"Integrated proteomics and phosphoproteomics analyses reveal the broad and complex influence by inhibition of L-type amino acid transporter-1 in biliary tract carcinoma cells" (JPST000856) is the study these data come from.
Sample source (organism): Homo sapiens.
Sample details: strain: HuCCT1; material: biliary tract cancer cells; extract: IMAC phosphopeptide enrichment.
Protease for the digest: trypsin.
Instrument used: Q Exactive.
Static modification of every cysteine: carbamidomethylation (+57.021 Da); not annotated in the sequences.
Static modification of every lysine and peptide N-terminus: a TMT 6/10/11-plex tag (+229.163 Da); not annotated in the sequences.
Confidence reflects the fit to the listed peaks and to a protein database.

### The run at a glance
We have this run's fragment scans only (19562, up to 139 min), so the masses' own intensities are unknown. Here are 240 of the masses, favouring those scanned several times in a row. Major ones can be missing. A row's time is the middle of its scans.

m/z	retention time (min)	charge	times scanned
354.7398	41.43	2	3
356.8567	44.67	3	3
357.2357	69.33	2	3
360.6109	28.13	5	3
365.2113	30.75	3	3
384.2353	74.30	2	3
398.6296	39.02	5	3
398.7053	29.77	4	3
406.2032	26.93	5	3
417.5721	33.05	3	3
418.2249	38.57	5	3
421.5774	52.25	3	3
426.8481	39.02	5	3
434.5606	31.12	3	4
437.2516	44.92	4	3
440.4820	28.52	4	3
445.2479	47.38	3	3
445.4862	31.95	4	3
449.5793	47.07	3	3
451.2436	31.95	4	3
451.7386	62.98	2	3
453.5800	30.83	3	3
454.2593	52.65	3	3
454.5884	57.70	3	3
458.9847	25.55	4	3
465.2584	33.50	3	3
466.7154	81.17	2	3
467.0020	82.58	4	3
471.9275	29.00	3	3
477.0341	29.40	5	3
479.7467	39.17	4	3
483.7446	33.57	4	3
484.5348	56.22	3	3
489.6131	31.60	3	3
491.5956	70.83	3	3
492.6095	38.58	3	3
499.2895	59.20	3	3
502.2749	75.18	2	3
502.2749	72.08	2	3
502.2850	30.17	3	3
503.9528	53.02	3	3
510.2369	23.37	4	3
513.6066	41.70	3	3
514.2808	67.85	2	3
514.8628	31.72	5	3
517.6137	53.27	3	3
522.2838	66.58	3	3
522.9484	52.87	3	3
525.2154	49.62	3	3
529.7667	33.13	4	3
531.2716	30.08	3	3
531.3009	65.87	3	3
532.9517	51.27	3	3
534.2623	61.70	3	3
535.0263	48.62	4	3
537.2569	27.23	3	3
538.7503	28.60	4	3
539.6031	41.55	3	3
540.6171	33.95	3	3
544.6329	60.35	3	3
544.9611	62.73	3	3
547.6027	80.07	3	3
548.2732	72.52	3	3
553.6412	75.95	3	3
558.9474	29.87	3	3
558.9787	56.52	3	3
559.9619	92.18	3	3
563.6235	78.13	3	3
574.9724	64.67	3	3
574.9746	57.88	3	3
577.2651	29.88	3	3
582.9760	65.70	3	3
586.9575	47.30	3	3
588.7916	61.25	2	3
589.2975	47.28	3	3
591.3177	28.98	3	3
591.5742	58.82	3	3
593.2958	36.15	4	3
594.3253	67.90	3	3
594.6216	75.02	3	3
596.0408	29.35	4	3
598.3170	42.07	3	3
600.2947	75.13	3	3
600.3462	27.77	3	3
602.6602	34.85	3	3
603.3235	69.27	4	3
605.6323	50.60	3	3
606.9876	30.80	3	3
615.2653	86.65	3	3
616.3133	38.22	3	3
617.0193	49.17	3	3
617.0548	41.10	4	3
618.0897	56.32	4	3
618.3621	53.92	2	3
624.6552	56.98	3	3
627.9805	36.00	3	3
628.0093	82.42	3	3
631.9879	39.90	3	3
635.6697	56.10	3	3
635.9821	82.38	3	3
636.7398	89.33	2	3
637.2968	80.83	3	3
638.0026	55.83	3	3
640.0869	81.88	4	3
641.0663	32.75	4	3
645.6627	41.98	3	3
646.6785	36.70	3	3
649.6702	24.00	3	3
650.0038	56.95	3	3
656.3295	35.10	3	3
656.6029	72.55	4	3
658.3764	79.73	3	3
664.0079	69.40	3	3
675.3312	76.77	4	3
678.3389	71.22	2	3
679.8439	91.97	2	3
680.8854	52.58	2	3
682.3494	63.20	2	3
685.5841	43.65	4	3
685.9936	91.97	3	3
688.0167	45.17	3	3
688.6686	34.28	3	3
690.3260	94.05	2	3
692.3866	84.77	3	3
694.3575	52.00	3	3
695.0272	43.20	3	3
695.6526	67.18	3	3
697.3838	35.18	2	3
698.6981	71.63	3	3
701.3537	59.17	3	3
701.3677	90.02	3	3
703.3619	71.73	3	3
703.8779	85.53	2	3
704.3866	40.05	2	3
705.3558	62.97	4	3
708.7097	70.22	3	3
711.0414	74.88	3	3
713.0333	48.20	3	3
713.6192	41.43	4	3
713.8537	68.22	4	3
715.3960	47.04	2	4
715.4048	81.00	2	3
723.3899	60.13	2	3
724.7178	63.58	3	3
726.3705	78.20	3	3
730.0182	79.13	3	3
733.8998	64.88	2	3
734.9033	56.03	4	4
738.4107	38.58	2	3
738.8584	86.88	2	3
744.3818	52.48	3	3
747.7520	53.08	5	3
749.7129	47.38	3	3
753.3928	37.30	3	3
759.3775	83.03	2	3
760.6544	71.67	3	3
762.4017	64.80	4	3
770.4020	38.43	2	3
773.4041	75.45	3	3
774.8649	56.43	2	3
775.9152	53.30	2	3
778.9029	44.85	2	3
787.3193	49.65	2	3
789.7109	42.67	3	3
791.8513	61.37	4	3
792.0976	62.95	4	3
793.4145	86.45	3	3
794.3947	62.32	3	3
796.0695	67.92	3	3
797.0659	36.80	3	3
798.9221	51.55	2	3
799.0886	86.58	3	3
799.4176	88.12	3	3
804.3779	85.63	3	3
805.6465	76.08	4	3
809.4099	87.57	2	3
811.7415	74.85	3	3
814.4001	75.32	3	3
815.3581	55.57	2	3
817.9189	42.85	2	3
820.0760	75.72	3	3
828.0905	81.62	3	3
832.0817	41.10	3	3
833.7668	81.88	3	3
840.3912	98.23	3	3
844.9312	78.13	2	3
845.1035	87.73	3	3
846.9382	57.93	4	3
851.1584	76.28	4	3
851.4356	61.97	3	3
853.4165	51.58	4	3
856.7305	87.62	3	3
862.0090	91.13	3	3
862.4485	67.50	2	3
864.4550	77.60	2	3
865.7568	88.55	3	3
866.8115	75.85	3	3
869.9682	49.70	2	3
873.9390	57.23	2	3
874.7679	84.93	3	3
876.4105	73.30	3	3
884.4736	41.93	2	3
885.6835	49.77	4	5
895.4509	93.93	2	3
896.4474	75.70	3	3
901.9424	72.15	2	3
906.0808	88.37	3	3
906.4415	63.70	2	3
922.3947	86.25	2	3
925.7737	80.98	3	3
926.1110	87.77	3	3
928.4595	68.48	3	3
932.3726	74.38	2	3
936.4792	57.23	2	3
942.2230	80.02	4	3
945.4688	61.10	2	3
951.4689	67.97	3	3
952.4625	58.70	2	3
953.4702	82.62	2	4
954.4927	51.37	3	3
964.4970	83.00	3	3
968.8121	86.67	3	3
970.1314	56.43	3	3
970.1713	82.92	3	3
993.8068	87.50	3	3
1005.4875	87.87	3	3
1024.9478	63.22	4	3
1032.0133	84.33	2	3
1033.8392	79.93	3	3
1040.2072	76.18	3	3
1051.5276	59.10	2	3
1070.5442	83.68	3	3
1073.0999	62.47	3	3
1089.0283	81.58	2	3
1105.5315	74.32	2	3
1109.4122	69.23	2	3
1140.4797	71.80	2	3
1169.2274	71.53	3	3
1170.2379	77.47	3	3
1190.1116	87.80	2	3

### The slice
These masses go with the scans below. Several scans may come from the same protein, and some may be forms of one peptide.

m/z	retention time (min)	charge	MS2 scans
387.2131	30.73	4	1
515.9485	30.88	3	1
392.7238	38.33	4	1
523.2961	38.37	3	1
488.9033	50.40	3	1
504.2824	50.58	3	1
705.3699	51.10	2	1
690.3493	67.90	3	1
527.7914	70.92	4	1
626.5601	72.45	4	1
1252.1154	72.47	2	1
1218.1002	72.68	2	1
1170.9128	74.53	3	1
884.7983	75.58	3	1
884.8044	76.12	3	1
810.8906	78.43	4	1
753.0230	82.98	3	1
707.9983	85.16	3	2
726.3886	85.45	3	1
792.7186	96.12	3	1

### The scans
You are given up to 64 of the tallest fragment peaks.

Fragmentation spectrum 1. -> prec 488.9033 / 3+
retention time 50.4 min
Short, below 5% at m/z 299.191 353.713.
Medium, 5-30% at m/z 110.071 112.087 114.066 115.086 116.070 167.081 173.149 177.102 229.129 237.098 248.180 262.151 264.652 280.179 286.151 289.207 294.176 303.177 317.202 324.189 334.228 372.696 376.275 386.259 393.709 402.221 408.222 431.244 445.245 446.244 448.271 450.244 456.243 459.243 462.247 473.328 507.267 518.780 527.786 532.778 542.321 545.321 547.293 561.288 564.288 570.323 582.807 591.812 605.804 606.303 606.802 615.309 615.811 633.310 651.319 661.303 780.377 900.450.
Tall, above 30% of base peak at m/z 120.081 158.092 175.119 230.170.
Annotation: 175.119 y1, 303.177 y3, 450.244 y4, 507.267 y5, 564.288 y6, 317.202 b1, 431.244 b2, 294.176 b3++, 158.092 y1-NH3, 229.129 y2-NH3, 286.151 y3-NH3, 633.310 y7-H3PO4, 780.377 y8-H3PO4, 570.323 b3-NH3, 402.221 b5-H3PO4++, 459.243 b7-H3PO4++, 532.778 b8-H3PO4++, 561.288 b9-H3PO4++, 289.207 a1, 456.243 prec-H3PO4+++, 112.087 immonium R-NH3, 120.081 immonium F, 230.170 tag ion
Suggested sequence: SNRFS(+79.97)GGFGAR [0.99]
From: ATP-dependent RNA helicase DDX3Y (DDX3Y, O15523)

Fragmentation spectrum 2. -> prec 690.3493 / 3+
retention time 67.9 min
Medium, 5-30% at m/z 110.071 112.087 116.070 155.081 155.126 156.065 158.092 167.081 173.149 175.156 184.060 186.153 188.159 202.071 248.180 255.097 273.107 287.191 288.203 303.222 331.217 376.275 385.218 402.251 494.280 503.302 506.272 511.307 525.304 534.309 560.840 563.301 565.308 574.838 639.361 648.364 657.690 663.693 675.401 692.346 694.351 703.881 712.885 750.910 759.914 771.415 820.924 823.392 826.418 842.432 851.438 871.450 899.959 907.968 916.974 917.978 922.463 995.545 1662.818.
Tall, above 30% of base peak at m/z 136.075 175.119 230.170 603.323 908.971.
Annotation: 175.119 y1, 288.203 y2, 565.308 y4, 694.351 y5, 823.392 y6, 922.463 y7, 331.217 b1, 494.280 b2, 158.092 y1-NH3, 385.218 y3-NH3, 820.924 y11-H3PO4++, 563.301 b3-H3PO4, 692.346 b4-H3PO4, 525.304 b5-H3PO4++, 574.838 b6-H3PO4++, 639.361 b7-H3PO4++, 703.881 b8-H3PO4++, 842.432 b10-H3PO4++, 303.222 a1, 657.690 prec-H3PO4+++, 112.087 immonium R-NH3, 136.075 immonium Y, 230.170 tag ion
Suggested sequence: TYS(+79.97)EKVEEYNLR [0.99]
From: MARVEL domain-containing protein 2 (MARVELD2, Q8N4S9)

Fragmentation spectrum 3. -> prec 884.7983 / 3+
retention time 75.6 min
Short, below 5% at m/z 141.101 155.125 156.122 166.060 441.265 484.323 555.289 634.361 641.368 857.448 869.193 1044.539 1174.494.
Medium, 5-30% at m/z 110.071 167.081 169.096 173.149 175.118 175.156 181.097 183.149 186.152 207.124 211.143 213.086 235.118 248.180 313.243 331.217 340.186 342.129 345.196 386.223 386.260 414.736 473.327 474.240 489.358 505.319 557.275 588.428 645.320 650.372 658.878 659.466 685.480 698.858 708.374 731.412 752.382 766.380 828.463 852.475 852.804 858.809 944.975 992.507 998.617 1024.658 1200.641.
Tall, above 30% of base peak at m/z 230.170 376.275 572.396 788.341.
Annotation: 376.275 y1, 505.319 y2, 634.361 y3, 731.412 y4, 828.463 y5, 414.736 y5++, 1044.539 y7, 698.858 b8++, 386.223 b2-H3PO4, 230.170 tag ion
Suggested sequence: SS(+79.97)PKSEIEVISEPPEEK [0.70]; SSPKS(+79.97)EIEVISEPPEEK [0.10]; S(+79.97)SPKSEIEVISEPPEEK [0.05]
Same sequence; the site is what is uncertain.
From: SLIT-ROBO Rho GTPase-activating protein 2 (SRGAP2, O75044)

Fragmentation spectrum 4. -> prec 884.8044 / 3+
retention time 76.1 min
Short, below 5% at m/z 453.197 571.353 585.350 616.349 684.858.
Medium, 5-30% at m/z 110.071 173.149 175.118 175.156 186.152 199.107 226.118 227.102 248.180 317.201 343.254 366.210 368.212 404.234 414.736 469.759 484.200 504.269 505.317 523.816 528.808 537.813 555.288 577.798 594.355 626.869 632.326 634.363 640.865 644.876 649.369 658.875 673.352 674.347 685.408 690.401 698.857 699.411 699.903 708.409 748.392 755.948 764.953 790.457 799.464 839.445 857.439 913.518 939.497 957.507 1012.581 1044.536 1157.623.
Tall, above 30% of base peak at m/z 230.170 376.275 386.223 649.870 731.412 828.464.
Annotation: 376.275 y1, 505.317 y2, 634.363 y3, 731.412 y4, 366.210 y4++, 828.464 y5, 414.736 y5++, 957.507 y6, 1044.536 y7, 1157.623 y8, 317.201 b1, 484.200 b2, 469.759 b4++, 577.798 b6++, 698.857 b8++, 748.392 b9++, 616.349 y3-H2O, 939.497 y6-H2O, 684.858 y10-NH3++, 386.223 b2-H3PO4, 504.269 b5-H2O++, 528.808 b6-H3PO4++, 585.350 b7-H3PO4++, 649.870 b8-H3PO4++, 699.411 b9-H3PO4++, 755.948 b10-H3PO4++, 799.464 b11-H3PO4++, 839.445 b11-H2O++, 199.107 EP-CO internal, 227.102 EP internal, 453.197 EPPE internal, 913.518 PKSEIE internal, 230.170 tag ion
Suggested sequence: SS(+79.97)PKSEIEVISEPPEEK [0.95]
From: SLIT-ROBO Rho GTPase-activating protein 2 (SRGAP2, O75044)

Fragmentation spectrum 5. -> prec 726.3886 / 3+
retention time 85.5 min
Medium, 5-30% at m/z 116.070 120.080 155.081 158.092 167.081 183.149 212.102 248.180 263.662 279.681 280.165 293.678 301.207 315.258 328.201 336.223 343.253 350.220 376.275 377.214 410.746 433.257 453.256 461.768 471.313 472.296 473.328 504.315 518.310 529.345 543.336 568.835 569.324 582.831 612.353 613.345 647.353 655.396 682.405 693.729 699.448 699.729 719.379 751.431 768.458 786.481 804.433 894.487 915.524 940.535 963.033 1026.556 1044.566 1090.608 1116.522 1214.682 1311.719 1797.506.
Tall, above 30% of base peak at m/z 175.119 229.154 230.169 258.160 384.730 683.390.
Annotation: 175.119 y1, 529.345 y5, 786.481 y8, 915.524 y9, 1044.566 y10, 1214.682 y12, 1311.719 y13, 258.160 b2++, 293.678 b3++, 350.220 b4++, 158.092 y1-NH3, 1026.556 y10-H2O, 569.324 b3-NH3, 682.405 b4-NH3, 768.458 b5-H3PO4, 384.730 b5-H3PO4++, 433.257 b6-H3PO4++, 461.768 b7-H3PO4++, 518.310 b8-H3PO4++, 582.831 b9-H3PO4++, 647.353 b10-H3PO4++, 719.379 b12-H3PO4++, 804.433 b14-H3PO4++, 693.729 prec-H3PO4+++, 230.169 tag ion
Suggested sequence: ERALS(+79.97)PGLEESGLGLLAR [0.99]
From: Trinucleotide repeat-containing gene 18 protein (TNRC18, O15417)

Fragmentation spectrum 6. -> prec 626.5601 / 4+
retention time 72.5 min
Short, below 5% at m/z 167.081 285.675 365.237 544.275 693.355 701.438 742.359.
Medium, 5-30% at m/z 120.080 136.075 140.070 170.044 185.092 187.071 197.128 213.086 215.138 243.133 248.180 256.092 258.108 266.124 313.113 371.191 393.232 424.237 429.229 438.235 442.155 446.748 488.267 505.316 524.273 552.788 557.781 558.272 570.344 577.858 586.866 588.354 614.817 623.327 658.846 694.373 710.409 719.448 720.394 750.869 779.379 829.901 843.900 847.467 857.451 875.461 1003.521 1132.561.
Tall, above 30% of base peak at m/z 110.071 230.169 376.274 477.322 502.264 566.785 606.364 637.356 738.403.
Annotation: 376.274 y1, 477.322 y2, 606.364 y3, 719.448 y4, 393.232 b1, 524.273 b2, 637.356 b3, 738.403 b4, 875.461 b5, 438.235 b5++, 1003.521 b6, 502.264 b6++, 1132.561 b7, 566.785 b7++, 623.327 b8++, 658.846 b9++, 588.354 y3-H2O, 701.438 y4-H2O, 720.394 b4-H2O, 857.451 b5-H2O, 429.229 b5-H2O++, 557.781 b7-H2O++, 558.272 b7-NH3++, 614.817 b8-NH3++, 693.355 b10-H3PO4++, 779.379 b12-H3PO4++, 843.900 b13-H3PO4++, 365.237 a1, 710.409 a4, 847.467 a5, 187.071 GE internal, 197.128 LT-H2O internal, 215.138 LT internal, 243.133 EL internal, 258.108 QE internal, 266.124 HQ internal, 371.191 QEL internal, 110.071 immonium H, 136.075 immonium Y, 230.169 tag ion
Suggested sequence: YMLTHQELAS(+79.97)DGEIETK [0.99]
From: Kinesin-like protein KIF23 (KIF23, Q02241)

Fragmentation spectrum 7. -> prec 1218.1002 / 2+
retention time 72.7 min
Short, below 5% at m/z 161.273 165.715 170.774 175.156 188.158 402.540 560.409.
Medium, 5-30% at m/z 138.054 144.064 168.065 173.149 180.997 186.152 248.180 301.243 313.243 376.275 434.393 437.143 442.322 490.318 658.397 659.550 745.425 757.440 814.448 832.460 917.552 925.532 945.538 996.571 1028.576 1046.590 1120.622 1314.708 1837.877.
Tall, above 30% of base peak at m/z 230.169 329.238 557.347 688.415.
Annotation: 376.275 y1, 490.318 y2, 688.415 y4, 329.238 b1, 442.322 b2, 557.347 b3, 658.397 b4, 745.425 b5, 832.460 b6, 945.538 b7, 1046.590 b8, 757.440 y5-H3PO4, 925.532 y7-H3PO4, 996.571 y8-H3PO4, 814.448 b6-H2O, 1028.576 b8-H2O, 1314.708 b11-H3PO4, 301.243 a1, 917.552 a7, 437.143 AS(+79.97)PT internal, 230.169 tag ion
Suggested sequence: VLDTSSLTQS(+79.97)APAS(+79.97)PTNK [0.95]
From: Regulatory-associated protein of mTOR (RPTOR, Q8N122)

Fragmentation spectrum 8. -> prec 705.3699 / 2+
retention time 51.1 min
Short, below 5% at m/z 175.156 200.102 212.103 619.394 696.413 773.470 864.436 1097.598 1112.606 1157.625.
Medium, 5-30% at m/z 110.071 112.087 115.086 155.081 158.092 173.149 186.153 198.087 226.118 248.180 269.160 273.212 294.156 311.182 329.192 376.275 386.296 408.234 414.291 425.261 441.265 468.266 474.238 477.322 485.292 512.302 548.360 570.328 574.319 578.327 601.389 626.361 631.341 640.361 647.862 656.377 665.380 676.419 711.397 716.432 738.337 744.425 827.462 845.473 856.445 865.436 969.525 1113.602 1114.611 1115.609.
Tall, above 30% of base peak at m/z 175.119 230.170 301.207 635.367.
Annotation: 175.119 y1, 485.292 y4, 301.207 b1, 414.291 b2, 574.319 b3, 631.341 b4, 744.425 b5, 158.092 y1-NH3, 468.266 y4-NH3, 827.462 b6-H3PO4, 273.212 a1, 386.296 a2, 716.432 a5, 656.377 prec-H3PO4++, 311.182 PGR internal, 112.087 immonium R-NH3, 230.170 tag ion
Suggested sequence: AICGLT(+79.97)PGRR [0.99]
From: Kinesin-like protein KIF23 (KIF23, Q02241)

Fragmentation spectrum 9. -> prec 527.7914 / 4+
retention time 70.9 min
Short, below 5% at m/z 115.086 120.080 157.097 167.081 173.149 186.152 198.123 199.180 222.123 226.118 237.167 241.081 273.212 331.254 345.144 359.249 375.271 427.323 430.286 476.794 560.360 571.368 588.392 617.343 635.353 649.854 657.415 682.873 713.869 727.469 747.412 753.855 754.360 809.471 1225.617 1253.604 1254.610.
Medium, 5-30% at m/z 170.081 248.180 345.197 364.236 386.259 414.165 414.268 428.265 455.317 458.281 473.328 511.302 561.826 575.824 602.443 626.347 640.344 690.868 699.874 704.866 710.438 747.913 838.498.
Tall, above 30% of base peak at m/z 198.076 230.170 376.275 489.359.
Annotation: 376.275 y1, 489.359 y2, 602.443 y3, 345.197 b1, 458.281 b2, 571.368 b3, 727.469 b4, 364.236 b4++, 428.265 b5++, 476.794 b6++, 753.855 b10++, 359.249 y1-NH3, 710.438 b4-NH3, 838.498 b5-NH3, 511.302 b7-H3PO4++, 575.824 b8-H3PO4++, 640.344 b9-H3PO4++, 704.866 b10-H3PO4++, 430.286 a2, 198.123 QP-CO internal, 226.118 QP internal, 230.170 tag ion, 754.360 b10++ M+1
Suggested sequence: DIIRQPS(+79.97)EEEIIK [0.99]
From: Astrocytic phosphoprotein PEA-15 (PEA15, Q15121)

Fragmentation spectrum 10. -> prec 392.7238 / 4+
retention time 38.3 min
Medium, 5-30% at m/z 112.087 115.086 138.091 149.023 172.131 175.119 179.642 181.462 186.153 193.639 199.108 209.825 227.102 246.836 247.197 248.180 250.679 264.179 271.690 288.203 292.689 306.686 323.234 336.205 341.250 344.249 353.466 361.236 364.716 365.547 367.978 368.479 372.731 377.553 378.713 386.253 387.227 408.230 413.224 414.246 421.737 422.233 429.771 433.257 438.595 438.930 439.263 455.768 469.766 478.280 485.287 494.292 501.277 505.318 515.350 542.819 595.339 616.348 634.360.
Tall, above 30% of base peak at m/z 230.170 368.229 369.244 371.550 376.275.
Annotation: 376.275 y1, 323.234 y3++, 193.639 b1++, 306.686 b3++, 378.713 b5++, 515.350 y2-NH3, 386.253 y5-H3PO4++, 429.771 y6-H3PO4++, 494.292 y7-H3PO4++, 542.819 y8-H3PO4++, 595.339 b3-NH3, 413.224 b6-H3PO4++, 469.766 b7-H3PO4++, 368.229 prec-H3PO4++++, 112.087 immonium R-NH3, 230.170 tag ion, 368.479 prec-H3PO4++++ M+1
Suggested sequence: RPESGS(+79.97)IRK [0.95]
From: SLIT-ROBO Rho GTPase-activating protein 2 (SRGAP2, O75044)

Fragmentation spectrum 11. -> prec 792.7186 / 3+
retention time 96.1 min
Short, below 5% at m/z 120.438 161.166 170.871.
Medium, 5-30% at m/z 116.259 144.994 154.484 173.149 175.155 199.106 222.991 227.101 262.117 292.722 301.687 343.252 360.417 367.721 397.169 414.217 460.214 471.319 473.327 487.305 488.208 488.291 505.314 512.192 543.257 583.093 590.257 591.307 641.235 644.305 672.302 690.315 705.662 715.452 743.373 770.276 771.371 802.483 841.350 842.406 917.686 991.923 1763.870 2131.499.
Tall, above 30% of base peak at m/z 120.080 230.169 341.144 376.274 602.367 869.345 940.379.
Annotation: 376.274 y1, 505.314 y2, 602.367 y3, 301.687 y3++, 715.452 y4, 802.483 y5, 397.169 b1, 512.192 b2, 641.235 b3, 770.276 b4, 869.345 b5, 940.379 b6, 487.305 y2-H2O, 488.291 y2-NH3, 414.217 b2-H3PO4, 543.257 b3-H3PO4, 672.302 b4-H3PO4, 771.371 b5-H3PO4, 842.406 b6-H3PO4, 841.350 a5, 199.106 PE-CO internal, 227.101 PE internal, 262.117 NF internal, 341.144 PEN internal, 488.208 PENF internal, 120.080 immonium F, 230.169 tag ion
Suggested sequence: S(+79.97)DEEVAPENFFSLPEK [0.99]
From: Proline-rich protein PRCC (PRCC, Q92733)

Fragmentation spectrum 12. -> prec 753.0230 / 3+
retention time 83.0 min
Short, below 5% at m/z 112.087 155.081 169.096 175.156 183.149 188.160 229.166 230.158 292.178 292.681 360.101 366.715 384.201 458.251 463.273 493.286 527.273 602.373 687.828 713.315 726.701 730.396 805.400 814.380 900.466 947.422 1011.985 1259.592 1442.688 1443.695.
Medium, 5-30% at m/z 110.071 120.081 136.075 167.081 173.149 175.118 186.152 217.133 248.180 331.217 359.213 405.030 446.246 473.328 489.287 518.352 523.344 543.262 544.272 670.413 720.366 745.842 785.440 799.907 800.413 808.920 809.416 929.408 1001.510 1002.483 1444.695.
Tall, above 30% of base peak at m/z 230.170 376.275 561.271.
Annotation: 376.275 y1, 523.344 y2, 670.413 y3, 785.440 y4, 900.466 y5, 1001.510 y6, 359.213 b1, 446.246 b2, 561.271 b3, 805.400 b5, 799.907 y12-H3PO4++, 543.262 b3-H2O, 544.272 b8-H3PO4++, 687.828 b11-H3PO4++, 331.217 a1, 720.366 prec-H3PO4+++, 458.251 PFRG internal, 112.087 immonium R-NH3, 120.081 immonium F, 230.170 tag ion, 800.413 y12-H3PO4++ M+1
Suggested sequence: ESDPFRGS(+79.97)ATDDFFK [0.98]
From: Epidermal growth factor receptor substrate 15-like 1 (EPS15L1, Q9UBC2)

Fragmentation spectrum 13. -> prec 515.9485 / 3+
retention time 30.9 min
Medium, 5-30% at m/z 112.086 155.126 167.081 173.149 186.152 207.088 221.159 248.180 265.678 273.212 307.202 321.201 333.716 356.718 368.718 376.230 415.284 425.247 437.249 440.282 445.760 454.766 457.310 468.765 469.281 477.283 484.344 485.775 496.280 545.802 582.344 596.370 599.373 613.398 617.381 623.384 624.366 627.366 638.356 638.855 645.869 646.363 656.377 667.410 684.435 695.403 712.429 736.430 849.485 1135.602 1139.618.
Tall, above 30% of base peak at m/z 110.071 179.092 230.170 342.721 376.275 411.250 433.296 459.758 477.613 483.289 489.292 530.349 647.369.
Annotation: 376.275 y1, 433.296 y2, 530.349 y3, 265.678 y3++, 457.310 b2, 321.201 b4++, 712.429 b5, 356.718 b5++, 849.485 b6, 425.247 b6++, 415.284 y2-H2O, 599.373 y4-H3PO4, 736.430 y5-H3PO4, 368.718 y5-H3PO4++, 496.280 y8-H3PO4++, 440.282 b2-NH3, 623.384 b4-H2O, 624.366 b4-NH3, 695.403 b5-NH3, 459.758 b7-H3PO4++, 273.212 a1, 684.435 a5, 483.289 prec-H3PO4+++, 110.071 immonium H, 112.086 immonium R-NH3, 230.170 tag ion
Suggested sequence: ARPSAHS(+79.97)PGK [0.99]
From: Trinucleotide repeat-containing gene 18 protein (TNRC18, O15417)

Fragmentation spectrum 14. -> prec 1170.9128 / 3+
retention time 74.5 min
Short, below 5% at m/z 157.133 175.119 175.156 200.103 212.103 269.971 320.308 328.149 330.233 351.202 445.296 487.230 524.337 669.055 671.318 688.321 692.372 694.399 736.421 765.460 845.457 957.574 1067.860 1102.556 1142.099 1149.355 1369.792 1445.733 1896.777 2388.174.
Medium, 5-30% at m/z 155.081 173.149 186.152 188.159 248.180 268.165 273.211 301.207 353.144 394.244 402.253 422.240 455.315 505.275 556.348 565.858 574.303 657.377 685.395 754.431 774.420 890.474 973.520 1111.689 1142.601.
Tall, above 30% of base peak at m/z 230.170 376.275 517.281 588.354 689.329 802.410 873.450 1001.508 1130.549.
Annotation: 376.275 y1, 588.354 y3, 301.207 b1, 402.253 b2, 517.281 b3, 574.303 b4, 689.329 b5, 802.410 b6, 873.450 b7, 1001.508 b8, 1130.549 b9, 657.377 y4-H3PO4, 1111.689 y6-H3PO4, 556.348 y6-H3PO4++, 1369.792 y9-H3PO4, 685.395 y9-H3PO4++, 1142.099 y18-H3PO4++, 671.318 b5-H2O, 273.211 a1, 774.420 a6, 845.457 a7, 1102.556 a9, 155.081 PG internal, 200.103 AQ internal, 212.103 NP internal, 268.165 PGL internal, 422.240 PGPGL internal, 455.315 PK internal, 230.170 tag ion, 1142.601 y18-H3PO4++ M+1
Suggested sequence: ATDGDLAQEPGPGLTFEDSGNPKS(+79.97)PDK [0.99]
From: Trinucleotide repeat-containing gene 18 protein (TNRC18, O15417)

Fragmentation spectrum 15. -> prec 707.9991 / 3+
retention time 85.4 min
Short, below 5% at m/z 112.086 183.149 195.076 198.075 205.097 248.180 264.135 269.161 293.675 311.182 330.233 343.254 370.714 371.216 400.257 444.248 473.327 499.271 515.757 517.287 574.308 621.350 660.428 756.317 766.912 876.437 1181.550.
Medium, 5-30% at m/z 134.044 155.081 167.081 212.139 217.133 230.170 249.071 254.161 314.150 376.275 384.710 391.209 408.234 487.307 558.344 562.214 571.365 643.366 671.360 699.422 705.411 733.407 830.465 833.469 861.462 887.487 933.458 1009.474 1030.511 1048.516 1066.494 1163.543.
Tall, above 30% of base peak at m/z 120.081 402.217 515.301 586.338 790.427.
Annotation: 134.044 y1, 249.071 y2, 402.217 b2, 515.301 b3, 586.338 b4, 733.407 b5, 790.427 b6, 861.462 b7, 562.214 y5-H3PO4, 756.317 y7-H3PO4, 1009.474 y9-H3PO4, 1066.494 y10-H3PO4, 1163.543 y11-H3PO4, 487.307 a3, 558.344 a4, 705.411 a5, 833.469 a7, 155.081 PG internal, 205.097 FG internal, 254.161 PR internal, 311.182 GPR internal, 408.234 PGPR internal, 112.086 immonium R-NH3, 120.081 immonium F, 230.170 tag ion
Suggested sequence: GDLAFGAPGPRPPS(+79.97)PFDD [0.99]
From: Mediator of RNA polymerase II transcription subunit 12 (MED12, Q93074)

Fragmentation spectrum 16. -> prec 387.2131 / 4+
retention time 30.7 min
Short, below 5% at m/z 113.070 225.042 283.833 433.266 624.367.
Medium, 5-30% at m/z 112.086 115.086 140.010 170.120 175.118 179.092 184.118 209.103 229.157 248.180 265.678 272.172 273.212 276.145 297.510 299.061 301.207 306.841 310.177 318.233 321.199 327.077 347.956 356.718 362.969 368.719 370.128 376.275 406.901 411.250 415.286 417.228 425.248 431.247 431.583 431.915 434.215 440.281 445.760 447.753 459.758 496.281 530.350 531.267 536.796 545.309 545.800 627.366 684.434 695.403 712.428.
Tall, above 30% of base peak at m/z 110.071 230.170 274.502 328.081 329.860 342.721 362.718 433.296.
The same neutral mass as scan 13, in a different charge state and at about the same time. Shared peaks include scan 13's b4++, b5, b5++, b6++, y1, y2, y3 and y3++.
Annotation: 376.275 y1, 433.296 y2, 530.350 y3, 265.678 y3++, 301.207 b1, 229.157 b2++, 321.199 b4++, 712.428 b5, 356.718 b5++, 425.248 b6++, 283.833 b6+++, 415.286 y2-H2O, 368.719 y5-H3PO4++, 447.753 y7-H3PO4++, 496.281 y8-H3PO4++, 440.281 b2-NH3, 624.367 b4-NH3, 695.403 b5-NH3, 459.758 b7-H3PO4++, 536.796 b9-H3PO4++, 273.212 a1, 684.434 a5, 362.718 prec-H3PO4++++, 209.103 AH internal, 110.071 immonium H, 112.086 immonium R-NH3, 230.170 tag ion, 362.969 prec-H3PO4++++ M+1
Suggested sequence: ARPSAHS(+79.97)PGK [0.99]
From: Trinucleotide repeat-containing gene 18 protein (TNRC18, O15417)

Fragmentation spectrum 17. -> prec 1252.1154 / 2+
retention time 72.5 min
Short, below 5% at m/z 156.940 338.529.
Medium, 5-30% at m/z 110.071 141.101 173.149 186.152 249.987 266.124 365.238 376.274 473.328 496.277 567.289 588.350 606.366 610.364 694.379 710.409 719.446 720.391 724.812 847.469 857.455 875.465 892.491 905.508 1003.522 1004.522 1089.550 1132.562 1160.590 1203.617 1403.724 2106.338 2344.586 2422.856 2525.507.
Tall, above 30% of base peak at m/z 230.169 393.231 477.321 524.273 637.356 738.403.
Same neutral mass as scan 6, at another charge and at about the same time. Shared peaks include scan 6's b4, b5, b6, b7, y1, y2, y3 and y4.
Annotation: 376.274 y1, 477.321 y2, 606.366 y3, 719.446 y4, 905.508 y6, 393.231 b1, 524.273 b2, 637.356 b3, 738.403 b4, 875.465 b5, 1003.522 b6, 1132.562 b7, 588.350 y3-H2O, 1089.550 y8-H3PO4, 1160.590 y9-H3PO4, 720.391 b4-H2O, 857.455 b5-H2O, 365.238 a1, 496.277 a2, 710.409 a4, 847.469 a5, 266.124 HQ internal, 110.071 immonium H, 230.169 tag ion
Suggested sequence: YMLTHQELAS(+79.97)DGEIETK [0.99]
From: Kinesin-like protein KIF23 (KIF23, Q02241)

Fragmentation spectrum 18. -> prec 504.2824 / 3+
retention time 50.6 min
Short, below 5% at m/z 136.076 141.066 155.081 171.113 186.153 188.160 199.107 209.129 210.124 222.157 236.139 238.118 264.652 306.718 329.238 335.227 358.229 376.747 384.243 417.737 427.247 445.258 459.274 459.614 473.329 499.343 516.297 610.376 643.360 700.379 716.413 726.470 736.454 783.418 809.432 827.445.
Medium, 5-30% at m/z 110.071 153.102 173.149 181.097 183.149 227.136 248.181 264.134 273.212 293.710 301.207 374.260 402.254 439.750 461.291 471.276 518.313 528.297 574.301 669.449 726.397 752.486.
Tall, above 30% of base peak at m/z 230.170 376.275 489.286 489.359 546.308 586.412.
Annotation: 376.275 y1, 489.359 y2, 586.412 y3, 293.710 y3++, 301.207 b1, 402.254 b2, 489.286 b3, 546.308 b4, 643.360 b5, 669.449 y4-H3PO4, 335.227 y4-H3PO4++, 384.243 b2-H2O, 471.276 b3-H2O, 528.297 b4-H2O, 726.397 b6-H2O, 827.445 b7-H3PO4, 273.212 a1, 374.260 a2, 461.291 a3, 518.313 a4, 155.081 GP internal, 171.113 PT-CO internal, 181.097 PT-H2O internal, 199.107 PT internal, 230.170 tag ion
Suggested sequence: ATSGPTT(+79.97)PLK [0.95]
From: Uncharacterized protein C6orf132 (C6orf132, Q5T0Z8)

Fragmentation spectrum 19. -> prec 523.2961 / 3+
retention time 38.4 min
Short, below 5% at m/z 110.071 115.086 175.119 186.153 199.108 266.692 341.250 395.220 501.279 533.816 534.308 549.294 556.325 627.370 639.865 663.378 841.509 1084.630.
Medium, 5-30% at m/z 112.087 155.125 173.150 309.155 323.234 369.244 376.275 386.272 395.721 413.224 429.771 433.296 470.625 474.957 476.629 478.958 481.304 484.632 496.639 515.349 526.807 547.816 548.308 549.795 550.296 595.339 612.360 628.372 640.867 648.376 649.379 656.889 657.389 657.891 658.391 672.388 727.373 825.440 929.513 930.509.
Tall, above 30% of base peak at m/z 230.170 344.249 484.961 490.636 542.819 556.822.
Annotation: 376.275 y1, 266.692 y2++, 323.234 y3++, 386.272 b1, 612.360 b3, 515.349 y2-NH3, 429.771 y6-H3PO4++, 1084.630 y8-H3PO4, 542.819 y8-H3PO4++, 595.339 b3-NH3, 825.440 b6-H3PO4, 413.224 b6-H3PO4++, 547.816 b8-H3PO4++, 490.636 prec-H3PO4+++, 112.087 immonium R-NH3, 230.170 tag ion
Suggested sequence: RPESGS(+79.97)IRK [0.55]; RPES(+79.97)GSIRK [0.45]
Same sequence; the site is what is uncertain.
From: SLIT-ROBO Rho GTPase-activating protein 2 (SRGAP2, O75044)

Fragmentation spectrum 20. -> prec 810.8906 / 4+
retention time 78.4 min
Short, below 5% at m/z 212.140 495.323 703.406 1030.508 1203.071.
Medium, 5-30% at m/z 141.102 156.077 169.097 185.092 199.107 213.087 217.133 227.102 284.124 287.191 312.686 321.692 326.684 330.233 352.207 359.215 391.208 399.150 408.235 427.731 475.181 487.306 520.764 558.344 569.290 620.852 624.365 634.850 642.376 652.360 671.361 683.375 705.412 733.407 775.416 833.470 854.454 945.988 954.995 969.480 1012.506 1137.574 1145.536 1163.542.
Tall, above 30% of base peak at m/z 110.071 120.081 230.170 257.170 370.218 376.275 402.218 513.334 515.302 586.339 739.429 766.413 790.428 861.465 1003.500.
Compared with scan 15, the neutral mass is about 1118.56 Da heavier. Recurring here: that scan's b2, b3, b4, b5, b6 and b7.
Annotation: 376.275 y1, 513.334 y2, 257.170 y2++, 642.376 y3, 321.692 y3++, 739.429 y4, 370.218 y4++, 854.454 y5, 427.731 y5++, 969.480 y6, 520.764 y7++, 1137.574 y8, 569.290 y8++, 287.191 b1, 402.218 b2, 515.302 b3, 586.339 b4, 733.407 b5, 790.428 b6, 861.465 b7, 634.850 b11++, 683.375 b12++, 495.323 y2-H2O, 624.365 y3-H2O, 312.686 y3-H2O++, 766.413 b14-H3PO4++, 945.988 b17-H3PO4++, 1003.500 b18-H3PO4++, 487.306 a3, 558.344 a4, 705.412 a5, 833.470 a7, 141.102 AP-CO internal, 169.097 AP internal, 185.092 DP-CO internal, 199.107 PE-CO internal, 213.087 DP internal, 227.102 PE internal, 284.124 DPA internal, 399.150 DDPA internal, 408.235 PGPR internal, 475.181 PFDD internal, 110.071 immonium H, 120.081 immonium F, 230.170 tag ion
Suggested sequence: GDLAFGAPGPRPPS(+79.97)PFDDPADDPEHK [0.99]
From: Mediator of RNA polymerase II transcription subunit 12 (MED12, Q93074)

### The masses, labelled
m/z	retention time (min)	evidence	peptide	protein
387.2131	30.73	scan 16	ARPSAHS(+79.97)PGK	TNRC18
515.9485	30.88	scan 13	ARPSAHS(+79.97)PGK	TNRC18
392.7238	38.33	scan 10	RPESGS(+79.97)IRK	SRGAP2
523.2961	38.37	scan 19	RPESGS(+79.97)IRK (site uncertain)	SRGAP2
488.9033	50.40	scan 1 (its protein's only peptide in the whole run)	SNRFS(+79.97)GGFGAR	DDX3Y (rests on one peptide)
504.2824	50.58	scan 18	ATSGPTT(+79.97)PLK	C6orf132
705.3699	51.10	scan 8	AICGLT(+79.97)PGRR	KIF23
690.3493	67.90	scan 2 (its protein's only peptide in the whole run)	TYS(+79.97)EKVEEYNLR	MARVELD2 (rests on one peptide)
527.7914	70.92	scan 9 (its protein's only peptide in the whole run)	DIIRQPS(+79.97)EEEIIK	PEA15 (rests on one peptide)
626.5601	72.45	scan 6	YMLTHQELAS(+79.97)DGEIETK	KIF23
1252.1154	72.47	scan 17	YMLTHQELAS(+79.97)DGEIETK	KIF23
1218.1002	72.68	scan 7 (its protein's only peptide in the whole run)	VLDTSSLTQS(+79.97)APAS(+79.97)PTNK	RPTOR (rests on one peptide)
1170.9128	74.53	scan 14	ATDGDLAQEPGPGLTFEDSGNPKS(+79.97)PDK	TNRC18
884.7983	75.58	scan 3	SS(+79.97)PKSEIEVISEPPEEK (site uncertain)	SRGAP2
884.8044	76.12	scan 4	SS(+79.97)PKSEIEVISEPPEEK	SRGAP2
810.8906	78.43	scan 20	GDLAFGAPGPRPPS(+79.97)PFDDPADDPEHK	MED12
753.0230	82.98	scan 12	ESDPFRGS(+79.97)ATDDFFK	EPS15L1
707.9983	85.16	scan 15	GDLAFGAPGPRPPS(+79.97)PFDD	MED12
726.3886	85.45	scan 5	ERALS(+79.97)PGLEESGLGLLAR	TNRC18
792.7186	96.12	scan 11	S(+79.97)DEEVAPENFFSLPEK	PRCC

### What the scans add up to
- Scans 3, 4, 10 and 19: 2 peptides of SLIT-ROBO Rho GTPase-activating protein 2 (SRGAP2, O75044). These scans cover residues 795-811 and 840-848 of its 1071 residues.
- Scans 5, 13, 14 and 16: 3 peptides of Trinucleotide repeat-containing gene 18 protein (TNRC18, O15417). These scans cover residues 1853-1870, 2520-2546 and 2710-2719 of its 2968 residues.
- Scans 6, 8 and 17: 2 peptides of Kinesin-like protein KIF23 (KIF23, Q02241). These scans cover residues 445-454 and 858-874 of its 960 residues.
- Scans 15 and 20: 2 peptides of Mediator of RNA polymerase II transcription subunit 12 (MED12, Q93074). These scans cover residues 622-647 of its 2177 residues.